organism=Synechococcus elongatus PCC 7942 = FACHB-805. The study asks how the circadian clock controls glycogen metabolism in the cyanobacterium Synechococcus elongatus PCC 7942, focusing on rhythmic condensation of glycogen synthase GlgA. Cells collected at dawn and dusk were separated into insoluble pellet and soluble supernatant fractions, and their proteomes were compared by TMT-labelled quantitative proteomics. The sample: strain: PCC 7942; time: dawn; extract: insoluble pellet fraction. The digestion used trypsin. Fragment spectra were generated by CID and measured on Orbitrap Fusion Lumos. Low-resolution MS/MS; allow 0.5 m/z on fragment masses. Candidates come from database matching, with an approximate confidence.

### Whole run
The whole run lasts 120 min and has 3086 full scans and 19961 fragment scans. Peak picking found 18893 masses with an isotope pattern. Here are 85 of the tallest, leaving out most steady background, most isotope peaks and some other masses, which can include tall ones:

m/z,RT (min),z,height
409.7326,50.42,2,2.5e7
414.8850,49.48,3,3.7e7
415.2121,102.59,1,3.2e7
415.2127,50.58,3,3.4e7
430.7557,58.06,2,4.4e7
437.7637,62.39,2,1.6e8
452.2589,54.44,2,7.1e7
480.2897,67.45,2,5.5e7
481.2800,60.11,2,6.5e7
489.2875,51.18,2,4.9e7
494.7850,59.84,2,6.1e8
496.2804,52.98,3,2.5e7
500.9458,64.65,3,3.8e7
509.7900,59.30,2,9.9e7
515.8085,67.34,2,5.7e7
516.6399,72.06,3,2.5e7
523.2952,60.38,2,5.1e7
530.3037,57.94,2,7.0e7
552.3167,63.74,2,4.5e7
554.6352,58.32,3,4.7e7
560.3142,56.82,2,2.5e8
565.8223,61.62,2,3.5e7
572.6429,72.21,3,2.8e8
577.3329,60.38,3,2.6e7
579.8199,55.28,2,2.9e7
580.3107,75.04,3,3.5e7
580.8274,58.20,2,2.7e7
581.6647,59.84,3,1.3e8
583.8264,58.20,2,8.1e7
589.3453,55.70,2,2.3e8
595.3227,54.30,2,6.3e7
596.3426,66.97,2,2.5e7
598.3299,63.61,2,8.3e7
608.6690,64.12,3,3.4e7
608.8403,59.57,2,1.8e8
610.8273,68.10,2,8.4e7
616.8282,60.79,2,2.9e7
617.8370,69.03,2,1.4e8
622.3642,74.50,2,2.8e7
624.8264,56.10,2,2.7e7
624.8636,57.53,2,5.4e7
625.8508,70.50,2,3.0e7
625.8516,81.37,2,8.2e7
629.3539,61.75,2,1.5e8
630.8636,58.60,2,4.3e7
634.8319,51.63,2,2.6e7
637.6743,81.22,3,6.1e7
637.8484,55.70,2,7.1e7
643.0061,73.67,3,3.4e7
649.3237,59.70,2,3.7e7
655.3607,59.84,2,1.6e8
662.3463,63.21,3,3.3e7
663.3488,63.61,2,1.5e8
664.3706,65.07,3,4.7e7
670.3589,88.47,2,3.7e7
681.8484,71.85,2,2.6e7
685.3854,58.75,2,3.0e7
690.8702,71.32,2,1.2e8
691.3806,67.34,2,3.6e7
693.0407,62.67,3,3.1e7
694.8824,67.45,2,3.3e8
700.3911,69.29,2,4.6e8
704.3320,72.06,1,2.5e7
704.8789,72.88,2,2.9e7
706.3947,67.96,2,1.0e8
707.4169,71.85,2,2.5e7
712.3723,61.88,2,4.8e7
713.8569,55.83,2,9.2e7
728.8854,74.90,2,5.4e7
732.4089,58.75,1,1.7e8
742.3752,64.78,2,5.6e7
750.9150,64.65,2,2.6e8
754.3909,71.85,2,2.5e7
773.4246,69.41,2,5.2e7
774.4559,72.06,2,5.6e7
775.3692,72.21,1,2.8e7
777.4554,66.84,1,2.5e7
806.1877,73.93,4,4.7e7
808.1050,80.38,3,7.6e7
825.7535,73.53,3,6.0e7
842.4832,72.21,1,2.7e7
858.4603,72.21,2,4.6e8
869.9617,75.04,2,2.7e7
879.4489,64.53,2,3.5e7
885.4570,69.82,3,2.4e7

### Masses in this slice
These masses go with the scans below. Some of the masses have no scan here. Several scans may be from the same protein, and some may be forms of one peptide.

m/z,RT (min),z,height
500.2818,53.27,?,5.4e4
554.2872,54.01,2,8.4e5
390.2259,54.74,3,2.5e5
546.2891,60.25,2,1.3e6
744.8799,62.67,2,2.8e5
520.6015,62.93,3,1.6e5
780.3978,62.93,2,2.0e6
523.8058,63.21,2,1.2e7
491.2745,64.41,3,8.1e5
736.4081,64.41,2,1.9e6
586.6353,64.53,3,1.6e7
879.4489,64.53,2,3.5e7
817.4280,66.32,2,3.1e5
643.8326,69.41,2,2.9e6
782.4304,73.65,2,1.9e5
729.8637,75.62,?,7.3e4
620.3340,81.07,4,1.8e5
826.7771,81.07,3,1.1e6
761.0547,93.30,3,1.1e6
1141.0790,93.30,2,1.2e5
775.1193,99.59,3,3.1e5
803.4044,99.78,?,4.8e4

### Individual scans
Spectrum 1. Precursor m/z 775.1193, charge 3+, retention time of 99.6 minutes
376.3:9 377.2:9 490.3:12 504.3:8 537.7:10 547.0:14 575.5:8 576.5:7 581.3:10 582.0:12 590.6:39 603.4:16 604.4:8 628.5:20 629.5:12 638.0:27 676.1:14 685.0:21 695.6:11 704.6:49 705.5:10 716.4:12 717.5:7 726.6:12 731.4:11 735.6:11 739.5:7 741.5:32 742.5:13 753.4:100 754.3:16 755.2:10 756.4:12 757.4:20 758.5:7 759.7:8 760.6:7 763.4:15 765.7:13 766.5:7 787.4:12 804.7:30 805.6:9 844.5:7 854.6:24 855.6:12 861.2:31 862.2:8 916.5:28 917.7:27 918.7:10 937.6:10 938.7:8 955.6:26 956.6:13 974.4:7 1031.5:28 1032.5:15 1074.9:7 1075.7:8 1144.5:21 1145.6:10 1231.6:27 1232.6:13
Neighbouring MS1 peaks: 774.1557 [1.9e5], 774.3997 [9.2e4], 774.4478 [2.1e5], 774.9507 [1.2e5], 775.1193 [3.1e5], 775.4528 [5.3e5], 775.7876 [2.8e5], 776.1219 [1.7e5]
Annotated peaks:
mz,ion
704.6,b11^2+
590.6,b9^2+
741.5,b5
861.2,b14^2+
804.7,b13^2+
916.5,y8
1031.5,y9
1231.6,y11
638.0,b10-18^2+
917.7,b15^2+
955.6,b7
854.6,b6
685.0,y12^2+
1144.5,y10
628.5,b4
603.4,y5
1032.5,y9 13C
547.0,b8^2+
956.6,b7 13C
1232.6,y11 13C
742.5,b5 13C
490.3,y4
855.6,b6 13C
787.4,y7
716.4,y6
735.6,y13^2+
695.6,b11-18^2+
1145.6,y10 13C
581.3,b9-18^2+
937.6,b7-18
604.4,y5 13C
717.5,y6 13C
Candidate: [TMT6plex]-LSVVLITHSIDEALLLSDR
Certainty: 99%
Source protein: MalK-like protein (cynD, O05347)

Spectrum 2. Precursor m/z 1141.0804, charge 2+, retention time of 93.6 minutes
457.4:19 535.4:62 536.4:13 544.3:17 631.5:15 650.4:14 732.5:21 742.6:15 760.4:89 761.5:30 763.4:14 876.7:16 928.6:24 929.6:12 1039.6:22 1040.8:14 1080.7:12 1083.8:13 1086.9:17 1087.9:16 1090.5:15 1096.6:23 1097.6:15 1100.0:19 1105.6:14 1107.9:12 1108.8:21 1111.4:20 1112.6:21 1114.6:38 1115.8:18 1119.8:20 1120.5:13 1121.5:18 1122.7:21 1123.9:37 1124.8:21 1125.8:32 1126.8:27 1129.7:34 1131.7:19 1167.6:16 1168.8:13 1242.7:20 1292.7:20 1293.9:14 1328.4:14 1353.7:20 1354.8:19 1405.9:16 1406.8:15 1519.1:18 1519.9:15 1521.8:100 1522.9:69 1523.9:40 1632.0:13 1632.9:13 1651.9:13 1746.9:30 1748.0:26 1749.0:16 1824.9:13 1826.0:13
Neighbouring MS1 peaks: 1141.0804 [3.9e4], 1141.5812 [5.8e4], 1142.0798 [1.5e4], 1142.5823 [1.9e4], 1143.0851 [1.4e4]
Annotated peaks:
mz,ion
1521.8,y12
760.4,b5
1522.9,y12 13C
535.4,y4
1114.6,b8
1746.9,b13
1748.0,b13 13C
928.6,b7
1096.6,b8-18
1039.6,y8
732.5,a5
1242.7,b9
1353.7,y10
1354.8,y10 13C
457.4,b2
1115.8,b8 13C
544.3,b3
1167.6,y9
631.5,b4
763.4,y6
1040.8,y8 13C
650.4,y5
536.4,y4 13C
1632.0,b12
1826.0,y15 13C
1168.8,y9 13C
1824.9,y15
929.6,b7 13C
Candidate: [TMT6plex]-NLSSEPAWQYLLDIC[Carbamidomethyl]SR
Certainty: 99%
Source protein: CheA signal transduction histidine kinases, no good domain identification (Synpcc7942_1125, Q31P64)

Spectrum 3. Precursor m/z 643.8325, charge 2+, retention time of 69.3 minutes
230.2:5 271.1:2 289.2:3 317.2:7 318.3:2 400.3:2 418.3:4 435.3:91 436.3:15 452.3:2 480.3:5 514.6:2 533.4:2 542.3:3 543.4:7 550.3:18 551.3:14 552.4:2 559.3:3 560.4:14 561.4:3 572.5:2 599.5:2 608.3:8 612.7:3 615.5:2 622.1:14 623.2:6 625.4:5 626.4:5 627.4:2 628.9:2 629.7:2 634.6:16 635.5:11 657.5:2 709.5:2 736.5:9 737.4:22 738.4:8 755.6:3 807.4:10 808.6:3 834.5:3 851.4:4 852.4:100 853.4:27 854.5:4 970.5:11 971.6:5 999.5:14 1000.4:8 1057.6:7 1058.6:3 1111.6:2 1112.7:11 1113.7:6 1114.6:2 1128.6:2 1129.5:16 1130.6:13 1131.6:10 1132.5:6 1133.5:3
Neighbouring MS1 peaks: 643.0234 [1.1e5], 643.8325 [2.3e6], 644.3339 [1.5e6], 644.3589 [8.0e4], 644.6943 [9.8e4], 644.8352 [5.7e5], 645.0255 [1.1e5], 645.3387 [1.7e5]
Annotated peaks:
mz,ion
852.4,b6
435.3,y3
853.4,b6 13C
737.4,b5
550.3,y4
634.6,parent-18^2+
436.3,y3 13C
551.3,b3
999.5,b7
1112.7,b8
970.5,y8
807.4,y7
736.5,y6
608.3,b4
1000.4,b7 13C
738.4,b5 13C
317.2,b1
1113.7,b8 13C
480.3,b2
418.3,y3-17
289.2,a1
808.6,y7 13C
834.5,b6-18
452.3,a2
552.4,b3 13C
Candidate: [TMT6plex]-SYAGEN[Deamidated]FLR
Certainty: 99%
Source protein: Fructose-1,6-bisphosphate aldolase (cbbA, Q8VW88)

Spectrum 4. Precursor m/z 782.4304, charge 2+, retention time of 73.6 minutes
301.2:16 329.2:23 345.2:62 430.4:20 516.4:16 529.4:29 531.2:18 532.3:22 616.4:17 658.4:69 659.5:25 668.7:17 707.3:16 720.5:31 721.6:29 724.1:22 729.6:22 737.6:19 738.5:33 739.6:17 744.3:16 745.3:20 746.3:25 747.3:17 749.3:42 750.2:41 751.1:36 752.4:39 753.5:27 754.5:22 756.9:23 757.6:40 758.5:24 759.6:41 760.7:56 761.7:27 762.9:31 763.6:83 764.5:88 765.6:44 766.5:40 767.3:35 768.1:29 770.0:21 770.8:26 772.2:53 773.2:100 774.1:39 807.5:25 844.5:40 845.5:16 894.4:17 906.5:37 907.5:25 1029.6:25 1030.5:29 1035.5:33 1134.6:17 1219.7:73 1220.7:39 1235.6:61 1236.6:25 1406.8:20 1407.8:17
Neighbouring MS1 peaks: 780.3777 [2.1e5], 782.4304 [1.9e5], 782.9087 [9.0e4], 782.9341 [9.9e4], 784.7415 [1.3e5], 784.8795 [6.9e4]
Annotated peaks:
mz,ion
773.2,parent-18^2+
1219.7,b9
658.4,b4
345.2,y3
1235.6,y11
757.6,b5
844.5,b6
1220.7,b9 13C
906.5,y8
1035.5,y9
720.5,y6
529.4,b3
907.5,y8 13C
659.5,b4 13C
1236.6,y11 13C
807.5,y7
758.5,b5 13C
329.2,b1
729.6,a5
430.4,b2
1134.6,y10
845.5,b6 13C
301.2,a1
Candidate: [TMT6plex]-VTVEVSPYDLGR
Certainty: 99%
Source protein: Translation initiation factor IF-1 (SEB0016, Q935Y0)

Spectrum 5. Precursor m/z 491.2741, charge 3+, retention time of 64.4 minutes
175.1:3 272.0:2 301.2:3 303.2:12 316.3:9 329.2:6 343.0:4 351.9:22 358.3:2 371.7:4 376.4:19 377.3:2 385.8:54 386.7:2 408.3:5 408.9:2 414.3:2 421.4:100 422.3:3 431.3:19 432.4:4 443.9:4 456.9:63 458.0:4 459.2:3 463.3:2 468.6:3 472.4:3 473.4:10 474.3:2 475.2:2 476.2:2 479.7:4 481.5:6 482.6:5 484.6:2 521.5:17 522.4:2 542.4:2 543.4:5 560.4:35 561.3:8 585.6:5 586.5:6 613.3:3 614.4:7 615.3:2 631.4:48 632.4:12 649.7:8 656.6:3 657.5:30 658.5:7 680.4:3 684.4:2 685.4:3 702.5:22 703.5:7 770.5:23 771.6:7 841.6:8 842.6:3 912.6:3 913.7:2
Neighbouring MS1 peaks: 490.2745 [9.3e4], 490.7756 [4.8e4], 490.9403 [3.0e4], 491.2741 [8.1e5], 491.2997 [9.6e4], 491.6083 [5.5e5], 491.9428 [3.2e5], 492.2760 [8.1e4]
Annotated peaks:
mz,ion
421.4,b6^2+
456.9,b7^2+
385.8,b5^2+
631.4,y5
560.4,y4
657.5,b4
770.5,b5
702.5,y6
351.9,y6^2+
431.3,y3
521.5,b8^2+
303.2,y2
632.4,y5 13C
316.3,a1 or y5^2+
841.6,b6
561.3,y4 13C
703.5,y6 13C
771.6,b5 13C
658.5,b4 13C
614.4,y5-17
586.5,b3
543.4,y4-17
408.3,y7^2+
432.4,y3 13C
443.9,y8^2+
685.4,y6-17
842.6,b6 13C
613.3,y5-18
912.6,b7
175.1,y1
615.3,y5-17 13C
913.7,b7 13C
Candidate: [TMT6plex]-NLEAIAAEQQR
Certainty: 99%
Source protein: Diaminopimelate decarboxylase (lysA, Q31RM5)

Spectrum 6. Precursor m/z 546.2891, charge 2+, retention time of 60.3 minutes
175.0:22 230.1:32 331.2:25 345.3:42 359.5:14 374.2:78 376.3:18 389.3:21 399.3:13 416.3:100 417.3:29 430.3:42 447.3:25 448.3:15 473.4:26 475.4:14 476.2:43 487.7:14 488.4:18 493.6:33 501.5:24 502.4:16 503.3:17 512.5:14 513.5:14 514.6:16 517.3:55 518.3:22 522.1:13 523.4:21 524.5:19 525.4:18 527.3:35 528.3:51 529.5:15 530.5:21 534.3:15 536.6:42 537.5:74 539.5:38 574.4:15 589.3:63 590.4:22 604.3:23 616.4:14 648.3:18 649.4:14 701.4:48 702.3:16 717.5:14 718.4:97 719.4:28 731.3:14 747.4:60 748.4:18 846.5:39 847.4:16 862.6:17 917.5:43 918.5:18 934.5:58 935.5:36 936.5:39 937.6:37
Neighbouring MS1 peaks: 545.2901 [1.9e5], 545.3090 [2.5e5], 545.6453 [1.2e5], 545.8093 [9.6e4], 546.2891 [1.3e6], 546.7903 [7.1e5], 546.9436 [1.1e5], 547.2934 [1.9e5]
Annotated peaks:
mz,ion
718.4,b4
374.2,y3
537.5,parent-18^2+
589.3,b3
747.4,y6
476.2,b2
917.5,b6
345.3,b1
846.5,b5
719.4,b4 13C
175.0,y1
590.4,b3 13C
748.4,y6 13C
918.5,b6 13C
503.3,y4
847.4,b5 13C
616.4,y5
Candidate: [TMT6plex]-DMLEQAR
Certainty: 99%
Source protein: Alpha-mannosidase (Synpcc7942_1703, Q31MI6)

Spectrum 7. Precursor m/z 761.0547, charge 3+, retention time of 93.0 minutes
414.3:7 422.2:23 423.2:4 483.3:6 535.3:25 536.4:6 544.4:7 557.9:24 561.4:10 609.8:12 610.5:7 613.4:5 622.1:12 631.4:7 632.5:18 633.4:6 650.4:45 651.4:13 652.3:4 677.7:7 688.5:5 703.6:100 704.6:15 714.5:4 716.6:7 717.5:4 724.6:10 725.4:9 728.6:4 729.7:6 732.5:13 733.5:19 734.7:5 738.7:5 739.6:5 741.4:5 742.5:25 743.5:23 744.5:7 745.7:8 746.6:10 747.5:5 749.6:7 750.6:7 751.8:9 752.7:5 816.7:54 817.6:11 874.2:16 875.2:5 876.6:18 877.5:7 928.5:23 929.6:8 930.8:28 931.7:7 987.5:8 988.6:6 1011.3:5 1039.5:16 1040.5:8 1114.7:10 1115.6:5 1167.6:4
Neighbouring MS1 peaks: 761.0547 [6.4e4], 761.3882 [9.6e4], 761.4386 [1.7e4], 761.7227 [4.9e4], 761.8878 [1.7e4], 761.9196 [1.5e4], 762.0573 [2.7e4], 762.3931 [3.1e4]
Same neutral mass as scan 2, at another charge. Recurring here: scan 2's b3, b4, b7, b8, y4, y5, y8 and y9.
Annotated peaks:
mz,ion
703.6,b10^2+
816.7,b12^2+
650.4,y5
930.8,b14^2+
742.5,b5-18
535.3,y4
557.9,b8^2+
422.2,y3
928.5,b7
876.6,y7
1039.5,y8
874.2,b13^2+
732.5,a5
651.4,y5 13C
622.1,b9^2+
1114.7,b8
929.6,b7 13C
1040.5,y8 13C
877.5,y7 13C
544.4,b3
631.4,b4
536.4,y4 13C
1115.6,b8 13C
423.2,y3 13C
1167.6,y9
Candidate: [TMT6plex]-NLSSEPAWQYLLDIC[Carbamidomethyl]SR
Certainty: 99%
Source protein: CheA signal transduction histidine kinases, no good domain identification (Synpcc7942_1125, Q31P64)

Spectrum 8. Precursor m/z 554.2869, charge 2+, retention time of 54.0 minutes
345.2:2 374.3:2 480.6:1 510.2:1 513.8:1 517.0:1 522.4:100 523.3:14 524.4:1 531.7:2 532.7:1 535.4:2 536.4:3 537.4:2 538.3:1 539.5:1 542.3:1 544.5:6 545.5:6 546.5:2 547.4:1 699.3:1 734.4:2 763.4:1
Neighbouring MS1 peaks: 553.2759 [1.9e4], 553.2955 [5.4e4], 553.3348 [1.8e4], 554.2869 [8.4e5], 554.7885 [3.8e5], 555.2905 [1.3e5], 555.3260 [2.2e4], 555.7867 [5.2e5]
Annotated peaks:
mz,ion
545.5,parent-18^2+
374.3,y3
Candidate: [TMT6plex]-DM[Oxidation]LEQAR
Certainty: 90%
Source protein: Alpha-mannosidase (Synpcc7942_1703, Q31MI6)

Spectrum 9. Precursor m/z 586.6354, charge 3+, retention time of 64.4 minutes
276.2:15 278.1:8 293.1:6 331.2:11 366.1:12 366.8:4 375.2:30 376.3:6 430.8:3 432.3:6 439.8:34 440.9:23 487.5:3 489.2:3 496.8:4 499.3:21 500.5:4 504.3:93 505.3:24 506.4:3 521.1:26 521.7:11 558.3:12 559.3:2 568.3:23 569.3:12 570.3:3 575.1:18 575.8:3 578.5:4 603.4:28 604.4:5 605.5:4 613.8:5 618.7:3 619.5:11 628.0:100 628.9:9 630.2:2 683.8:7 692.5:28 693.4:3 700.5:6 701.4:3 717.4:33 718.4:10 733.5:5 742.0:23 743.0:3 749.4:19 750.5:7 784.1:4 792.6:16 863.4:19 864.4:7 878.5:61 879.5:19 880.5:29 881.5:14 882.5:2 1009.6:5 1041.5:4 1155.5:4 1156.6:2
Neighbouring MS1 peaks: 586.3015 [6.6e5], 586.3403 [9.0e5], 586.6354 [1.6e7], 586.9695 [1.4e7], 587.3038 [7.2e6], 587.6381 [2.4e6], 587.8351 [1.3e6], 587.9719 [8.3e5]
Annotated peaks:
mz,ion
628.0,b9^2+
504.3,y4
878.5,b6
439.8,b6^2+
717.4,y6
375.2,y3
880.5,y7
603.4,y5
692.5,b10^2+
521.1,b7^2+
742.0,b11^2+
568.3,b4-18
499.3,b3
879.5,b6 13C
749.4,b5
863.4,y7-17
792.6,b12^2+
276.2,y2
881.5,y7 13C
558.3,a4
331.2,b1
718.4,y6 13C
864.4,y7-17 13C
750.5,b5 13C
376.3,y3 13C
604.4,y5 13C
1009.6,y8
1155.5,b8
1041.5,b7
500.5,b3 13C
430.8,b6-18^2+
630.2,y10^2+
1156.6,b8 13C
Candidate: [TMT6plex]-TPASYEYNVEVTR
Certainty: 99%
Source protein: Fructose-1,6-bisphosphate aldolase (cbbA, Q8VW88)

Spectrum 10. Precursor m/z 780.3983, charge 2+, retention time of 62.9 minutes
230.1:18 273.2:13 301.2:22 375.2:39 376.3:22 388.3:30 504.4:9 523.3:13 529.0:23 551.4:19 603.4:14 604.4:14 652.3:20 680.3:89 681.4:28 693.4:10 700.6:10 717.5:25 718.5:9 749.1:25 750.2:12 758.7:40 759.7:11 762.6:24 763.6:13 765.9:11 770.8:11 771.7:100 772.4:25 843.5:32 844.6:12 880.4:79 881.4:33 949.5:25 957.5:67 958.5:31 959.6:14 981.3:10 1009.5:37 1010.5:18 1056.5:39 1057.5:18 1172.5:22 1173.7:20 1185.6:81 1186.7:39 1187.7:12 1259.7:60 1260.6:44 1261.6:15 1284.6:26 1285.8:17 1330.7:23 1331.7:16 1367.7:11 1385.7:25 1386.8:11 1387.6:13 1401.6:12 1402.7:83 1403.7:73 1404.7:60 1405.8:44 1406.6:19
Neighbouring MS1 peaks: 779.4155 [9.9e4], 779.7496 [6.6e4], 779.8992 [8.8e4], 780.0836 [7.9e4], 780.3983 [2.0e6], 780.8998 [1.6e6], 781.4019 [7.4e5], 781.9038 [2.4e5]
Compared with scan 9, the neutral mass is about 198.10 Da lighter. The peaks in common include that scan's y3, y4, y5, y6, y7 and y8. Shifted by that mass: that scan's b3 to 301.2 (b1 here), b5 to 551.4 (b3 here), b6 to 680.3 (b4 here), b7 to 843.5 (b5 here), b8 to 957.5 (b6 here).
Annotated peaks:
mz,ion
771.7,parent-18^2+
680.3,b4
1185.6,b8
880.4,y7
957.5,b6
1259.7,y10
1260.6,y10 13C
1186.7,b8 13C
375.2,y3
1056.5,b7
1009.5,y8
881.4,y7 13C
843.5,b5
958.5,b6 13C
388.3,b2
681.4,b4 13C
1284.6,b9
1385.7,b10
717.5,y6
1172.5,y9
301.2,b1
1173.7,y9 13C
652.3,a4
551.4,b3
1057.5,b7 13C
1010.5,y8 13C
603.4,y5
523.3,a3
273.2,a1
844.6,b5 13C
1367.7,b10-18
1386.8,b10 13C
718.5,y6 13C
504.4,y4
Candidate: [TMT6plex]-ASYEYNVEVTR
Certainty: 99%
Source protein: Fructose-1,6-bisphosphate aldolase (cbbA, Q8VW88)

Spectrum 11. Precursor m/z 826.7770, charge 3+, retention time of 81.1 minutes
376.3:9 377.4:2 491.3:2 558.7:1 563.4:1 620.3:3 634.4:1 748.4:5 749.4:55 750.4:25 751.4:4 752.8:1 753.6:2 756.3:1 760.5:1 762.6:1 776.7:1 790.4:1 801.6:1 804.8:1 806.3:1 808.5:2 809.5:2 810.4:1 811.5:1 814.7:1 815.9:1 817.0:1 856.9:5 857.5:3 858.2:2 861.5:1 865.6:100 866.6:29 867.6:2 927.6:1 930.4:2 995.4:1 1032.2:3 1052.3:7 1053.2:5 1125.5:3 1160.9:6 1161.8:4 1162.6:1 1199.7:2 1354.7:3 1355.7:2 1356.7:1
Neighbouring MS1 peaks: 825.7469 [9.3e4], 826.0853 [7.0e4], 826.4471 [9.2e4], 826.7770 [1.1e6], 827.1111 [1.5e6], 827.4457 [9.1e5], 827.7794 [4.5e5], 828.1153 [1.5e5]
Annotated peaks:
mz,ion
865.6,y12^2+
749.4,b4
750.4,b4 13C
376.3,y1
1052.3,b15^2+
748.4,y4
1032.2,y15^2+
620.3,y3
491.3,y2
809.5,b11^2+
377.4,y1 13C
1199.7,y8
Candidate: [TMT6plex]-WFADPNRYPQLLQEDK[TMT6plex]
Certainty: 99%
Source protein: Small ribosomal subunit protein uS3 (rpsC, Q31L13)

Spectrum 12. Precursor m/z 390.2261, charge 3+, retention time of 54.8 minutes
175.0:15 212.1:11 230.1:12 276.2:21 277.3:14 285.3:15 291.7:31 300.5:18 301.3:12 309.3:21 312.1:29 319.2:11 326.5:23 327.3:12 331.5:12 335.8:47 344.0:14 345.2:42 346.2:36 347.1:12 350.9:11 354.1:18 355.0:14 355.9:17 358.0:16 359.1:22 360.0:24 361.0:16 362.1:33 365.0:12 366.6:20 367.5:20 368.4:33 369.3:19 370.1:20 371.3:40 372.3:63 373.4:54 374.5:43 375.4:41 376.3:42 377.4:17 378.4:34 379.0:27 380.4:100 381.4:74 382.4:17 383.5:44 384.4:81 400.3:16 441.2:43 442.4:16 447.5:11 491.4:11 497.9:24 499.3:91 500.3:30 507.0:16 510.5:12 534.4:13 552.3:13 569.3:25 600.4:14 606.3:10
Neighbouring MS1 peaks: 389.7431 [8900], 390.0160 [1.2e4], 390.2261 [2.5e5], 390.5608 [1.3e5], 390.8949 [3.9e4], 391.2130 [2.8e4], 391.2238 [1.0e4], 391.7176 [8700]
Annotated peaks:
mz,ion
499.3,b3
384.4,parent-18^3+
372.3,a2
335.8,y5^2+
441.2,y3
500.3,b3 13C
312.1,y2
569.3,y4
497.9,b7^2+
400.3,b2
442.4,y3 13C
285.3,y4^2+
175.0,y1
600.4,b4
365.0,b5^2+
Candidate: [TMT6plex]-LGVTQEHR
Certainty: 99%
Source protein: Small ribosomal subunit protein uS3 (rpsC, Q31L13)

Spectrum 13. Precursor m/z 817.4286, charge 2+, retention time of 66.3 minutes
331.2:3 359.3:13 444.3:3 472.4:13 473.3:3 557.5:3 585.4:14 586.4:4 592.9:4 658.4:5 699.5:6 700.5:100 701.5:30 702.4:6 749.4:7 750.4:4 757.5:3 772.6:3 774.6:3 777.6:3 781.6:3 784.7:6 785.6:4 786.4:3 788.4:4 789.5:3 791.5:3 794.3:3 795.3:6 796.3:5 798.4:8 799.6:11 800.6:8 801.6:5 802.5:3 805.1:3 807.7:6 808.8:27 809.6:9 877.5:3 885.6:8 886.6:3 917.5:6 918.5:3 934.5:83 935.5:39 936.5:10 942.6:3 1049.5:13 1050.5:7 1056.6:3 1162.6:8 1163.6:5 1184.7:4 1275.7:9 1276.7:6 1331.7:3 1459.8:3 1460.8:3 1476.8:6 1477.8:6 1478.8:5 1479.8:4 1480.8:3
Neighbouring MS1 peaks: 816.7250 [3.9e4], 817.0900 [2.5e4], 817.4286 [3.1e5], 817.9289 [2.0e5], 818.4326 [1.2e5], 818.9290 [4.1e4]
Annotated peaks:
mz,ion
700.5,b4
934.5,y8
935.5,y8 13C
701.5,b4 13C
808.8,parent-18^2+
585.4,b3
1049.5,y9
472.4,b2
359.3,b1
1275.7,y11
885.6,b6
1162.6,y10
1050.5,y9 13C
749.4,y6
1276.7,y11 13C
917.5,y8-17
1163.6,y10 13C
586.4,b3 13C
1184.7,b9
750.4,y6 13C
757.5,b5
1459.8,b11
1331.7,b10
1056.6,b8
886.6,b6 13C
444.3,a2
1460.8,b11 13C
331.2,a1
877.5,y7
942.6,b7
557.5,a3
918.5,y8-17 13C
473.3,b2 13C
Candidate: [TMT6plex]-ELLDGQGNQFQR
Certainty: 99%
Source protein: Alpha-mannosidase (Synpcc7942_1703, Q31MI6)

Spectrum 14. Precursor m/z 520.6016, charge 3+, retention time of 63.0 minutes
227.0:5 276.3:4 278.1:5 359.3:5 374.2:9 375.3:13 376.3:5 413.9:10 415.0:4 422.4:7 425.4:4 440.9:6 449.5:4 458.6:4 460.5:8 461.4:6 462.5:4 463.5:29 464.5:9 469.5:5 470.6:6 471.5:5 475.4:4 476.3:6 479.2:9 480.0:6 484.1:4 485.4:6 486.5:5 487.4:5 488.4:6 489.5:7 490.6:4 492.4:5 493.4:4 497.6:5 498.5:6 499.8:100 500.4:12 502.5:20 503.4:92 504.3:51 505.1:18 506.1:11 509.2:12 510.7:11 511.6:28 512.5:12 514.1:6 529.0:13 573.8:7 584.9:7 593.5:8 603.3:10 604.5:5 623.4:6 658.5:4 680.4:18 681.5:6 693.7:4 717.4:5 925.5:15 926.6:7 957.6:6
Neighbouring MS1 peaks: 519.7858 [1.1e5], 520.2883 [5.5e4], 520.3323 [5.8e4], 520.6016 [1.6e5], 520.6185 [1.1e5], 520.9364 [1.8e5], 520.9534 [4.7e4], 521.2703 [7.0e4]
The same neutral mass as scan 10, in a different charge state and at about the same time. Recurring here: that scan's b4, b6, y3, y5 and y6.
Annotated peaks:
mz,ion
680.4,b4
375.3,y3
529.0,b7^2+
603.3,y5
479.2,b6^2+
681.5,b4 13C
440.9,y7^2+
957.6,b6
717.4,y6
359.3,y6^2+
276.3,y2
Candidate: [TMT6plex]-ASYEYNVEVTR
Certainty: 99%
Source protein: Fructose-1,6-bisphosphate aldolase (cbbA, Q8VW88)

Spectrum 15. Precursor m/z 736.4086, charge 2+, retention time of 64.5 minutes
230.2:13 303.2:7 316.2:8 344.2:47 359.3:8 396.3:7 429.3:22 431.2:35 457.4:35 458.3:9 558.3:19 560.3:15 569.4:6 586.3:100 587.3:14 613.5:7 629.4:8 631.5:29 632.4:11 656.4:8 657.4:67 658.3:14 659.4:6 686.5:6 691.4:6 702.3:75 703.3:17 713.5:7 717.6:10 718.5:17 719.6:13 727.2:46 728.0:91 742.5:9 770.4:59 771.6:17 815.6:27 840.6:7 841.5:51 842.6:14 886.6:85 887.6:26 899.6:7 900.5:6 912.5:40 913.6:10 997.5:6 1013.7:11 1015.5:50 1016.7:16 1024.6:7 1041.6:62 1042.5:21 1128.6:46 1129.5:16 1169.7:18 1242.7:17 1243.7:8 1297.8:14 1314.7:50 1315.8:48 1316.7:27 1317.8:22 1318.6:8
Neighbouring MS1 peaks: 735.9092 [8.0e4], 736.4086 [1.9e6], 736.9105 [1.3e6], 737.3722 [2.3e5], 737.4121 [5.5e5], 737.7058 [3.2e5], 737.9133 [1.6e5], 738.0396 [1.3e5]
The same neutral mass as scan 5, in a different charge state and at about the same time. The peaks in common include scan 5's b5, b6, b7, y2, y3, y4, y5 and y6.
Annotated peaks:
mz,ion
586.3,b3
886.6,y8
702.3,y6
657.4,b4
1041.6,b8
770.4,b5
841.5,b6
1015.5,y9
344.2,b1
727.2,parent-18^2+
1128.6,y10
912.5,b7
457.4,b2
431.2,y3
631.5,y5
815.6,y7
887.6,y8 13C
429.3,a2
1042.5,b8 13C
558.3,a3
1169.7,b9
771.6,b5 13C
703.3,y6 13C
1016.7,y9 13C
1129.5,y10 13C
560.3,y4
842.6,b6 13C
1297.8,b10
587.3,b3 13C
658.3,b4 13C
632.4,y5 13C
913.6,b7 13C
458.3,b2 13C
629.4,a4
316.2,a1
1024.6,b8-17
303.2,y2
997.5,y9-18
569.4,b3-17
Candidate: [TMT6plex]-NLEAIAAEQQR
Certainty: 99%
Source protein: Diaminopimelate decarboxylase (lysA, Q31RM5)

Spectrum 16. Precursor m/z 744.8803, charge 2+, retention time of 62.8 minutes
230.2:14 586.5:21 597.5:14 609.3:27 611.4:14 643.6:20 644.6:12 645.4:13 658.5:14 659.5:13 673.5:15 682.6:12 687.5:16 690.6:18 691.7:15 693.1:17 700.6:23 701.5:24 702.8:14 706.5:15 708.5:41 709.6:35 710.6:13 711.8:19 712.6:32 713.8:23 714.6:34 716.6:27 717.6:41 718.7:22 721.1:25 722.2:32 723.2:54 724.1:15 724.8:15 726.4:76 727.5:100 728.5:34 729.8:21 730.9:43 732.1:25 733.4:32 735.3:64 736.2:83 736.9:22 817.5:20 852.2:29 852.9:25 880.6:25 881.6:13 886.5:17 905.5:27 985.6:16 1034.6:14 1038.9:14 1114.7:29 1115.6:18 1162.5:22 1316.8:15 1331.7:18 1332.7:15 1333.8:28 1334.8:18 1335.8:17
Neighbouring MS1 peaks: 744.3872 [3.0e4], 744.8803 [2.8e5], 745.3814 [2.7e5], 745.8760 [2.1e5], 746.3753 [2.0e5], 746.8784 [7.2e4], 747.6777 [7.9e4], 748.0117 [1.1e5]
Relative to scan 10, this peptide measures about 71.04 Da lighter. The peaks in common include scan 10's y6 and y7. Moved by the same mass: that scan's b4 to 609.3 (b3 here), b6 to 886.5 (b5 here), b7 to 985.6 (b6 here), b8 to 1114.7 (b7 here).
Annotated peaks:
mz,ion
736.2,parent-18^2+
717.6,y6
1114.7,b7
609.3,b3
880.6,y7
700.6,y6-17
718.7,y6 13C
1115.6,b7 13C
886.5,b5
985.6,b6
881.6,y7 13C
Candidate: [TMT6plex]-SYEYNVEVTR
Certainty: 60%
Source protein: Fructose-1,6-bisphosphate aldolase (cbbA, Q8VW88), if the peptide is right

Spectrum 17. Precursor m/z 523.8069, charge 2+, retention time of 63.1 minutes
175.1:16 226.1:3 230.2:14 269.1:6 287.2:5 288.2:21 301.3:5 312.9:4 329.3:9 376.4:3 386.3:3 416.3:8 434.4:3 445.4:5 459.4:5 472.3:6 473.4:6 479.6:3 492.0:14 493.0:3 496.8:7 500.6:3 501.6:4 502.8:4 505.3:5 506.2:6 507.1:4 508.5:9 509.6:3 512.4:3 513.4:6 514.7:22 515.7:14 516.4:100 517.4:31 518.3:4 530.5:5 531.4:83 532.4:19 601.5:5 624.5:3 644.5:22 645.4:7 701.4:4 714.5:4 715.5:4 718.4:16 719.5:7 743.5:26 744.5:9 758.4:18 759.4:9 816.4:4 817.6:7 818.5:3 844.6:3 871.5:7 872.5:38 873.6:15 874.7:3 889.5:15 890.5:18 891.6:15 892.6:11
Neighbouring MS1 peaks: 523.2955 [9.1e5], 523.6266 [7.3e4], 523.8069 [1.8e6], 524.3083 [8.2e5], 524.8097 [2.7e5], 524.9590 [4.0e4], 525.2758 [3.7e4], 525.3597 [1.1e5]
Annotated peaks:
mz,ion
516.4,y4
531.4,b3
872.5,b6
517.4,y4 13C
743.5,b5
644.5,b4
514.7,parent-18^2+
532.4,b3 13C
718.4,y6
175.1,y1
873.6,b6 13C
744.5,b5 13C
329.3,b1
416.3,b2
719.5,y6 13C
645.4,b4 13C
513.4,b3-18
287.2,y2-17
301.3,a1
701.4,y6-17
386.3,y3-17
844.6,a6
Candidate: [TMT6plex]-VSDLVER
Certainty: 99%
Source protein: Diaminopimelate decarboxylase (lysA, Q31RM5)

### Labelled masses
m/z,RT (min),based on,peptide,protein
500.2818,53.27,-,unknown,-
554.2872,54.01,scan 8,[TMT6plex]-DM[Oxidation]LEQAR,Alpha-mannosidase (Q31MI6)
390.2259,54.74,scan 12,[TMT6plex]-LGVTQEHR,rpsC
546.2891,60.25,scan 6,[TMT6plex]-DMLEQAR,Alpha-mannosidase (Q31MI6)
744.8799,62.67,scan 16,[TMT6plex]-SYEYNVEVTR (uncertain),"cbbA, if the peptide is right"
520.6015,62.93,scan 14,[TMT6plex]-ASYEYNVEVTR,cbbA
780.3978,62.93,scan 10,[TMT6plex]-ASYEYNVEVTR,cbbA
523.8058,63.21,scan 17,[TMT6plex]-VSDLVER,lysA
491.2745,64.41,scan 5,[TMT6plex]-NLEAIAAEQQR,lysA
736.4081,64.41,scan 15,[TMT6plex]-NLEAIAAEQQR,lysA
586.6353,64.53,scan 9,[TMT6plex]-TPASYEYNVEVTR,cbbA
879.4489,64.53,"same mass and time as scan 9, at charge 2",[TMT6plex]-TPASYEYNVEVTR,cbbA
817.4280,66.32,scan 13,[TMT6plex]-ELLDGQGNQFQR,Alpha-mannosidase (Q31MI6)
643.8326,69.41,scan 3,[TMT6plex]-SYAGEN[Deamidated]FLR,cbbA
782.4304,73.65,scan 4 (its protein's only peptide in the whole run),[TMT6plex]-VTVEVSPYDLGR,Translation initiation factor IF-1 (Q935Y0) (rests on one peptide)
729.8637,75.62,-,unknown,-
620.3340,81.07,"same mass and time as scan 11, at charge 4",[TMT6plex]-WFADPNRYPQLLQEDK[TMT6plex],rpsC
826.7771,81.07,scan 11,[TMT6plex]-WFADPNRYPQLLQEDK[TMT6plex],rpsC
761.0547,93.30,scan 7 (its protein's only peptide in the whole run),[TMT6plex]-NLSSEPAWQYLLDIC[Carbamidomethyl]SR,"CheA signal transduction histidine kinases, no good domain identification (Q31P64) (rests on one peptide)"
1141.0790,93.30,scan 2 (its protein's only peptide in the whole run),[TMT6plex]-NLSSEPAWQYLLDIC[Carbamidomethyl]SR,"CheA signal transduction histidine kinases, no good domain identification (Q31P64) (rests on one peptide)"
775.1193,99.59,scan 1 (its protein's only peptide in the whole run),[TMT6plex]-LSVVLITHSIDEALLLSDR,cynD (rests on one peptide)
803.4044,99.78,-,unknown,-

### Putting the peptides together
- Scans 3, 9, 10 and 14: 3 peptides of Fructose-1,6-bisphosphate aldolase (cbbA, Q8VW88). These scans cover residues 55-63 and 114-126 of its 357 residues. Scan 16 may belong here too.
- Scans 5, 15 and 17: 2 peptides of Diaminopimelate decarboxylase (lysA, Q31RM5). These scans cover residues 51-57 and 167-177 of its 464 residues.
- Scans 6, 8 and 13: 2 peptides of Alpha-mannosidase (Synpcc7942_1703, Q31MI6). These scans cover residues 457-463 and 714-725 of its 1025 residues.
- Scans 11 and 12: 2 peptides of Small ribosomal subunit protein uS3 (rpsC, Q31L13). These scans cover residues 12-19 and 22-37 of its 244 residues.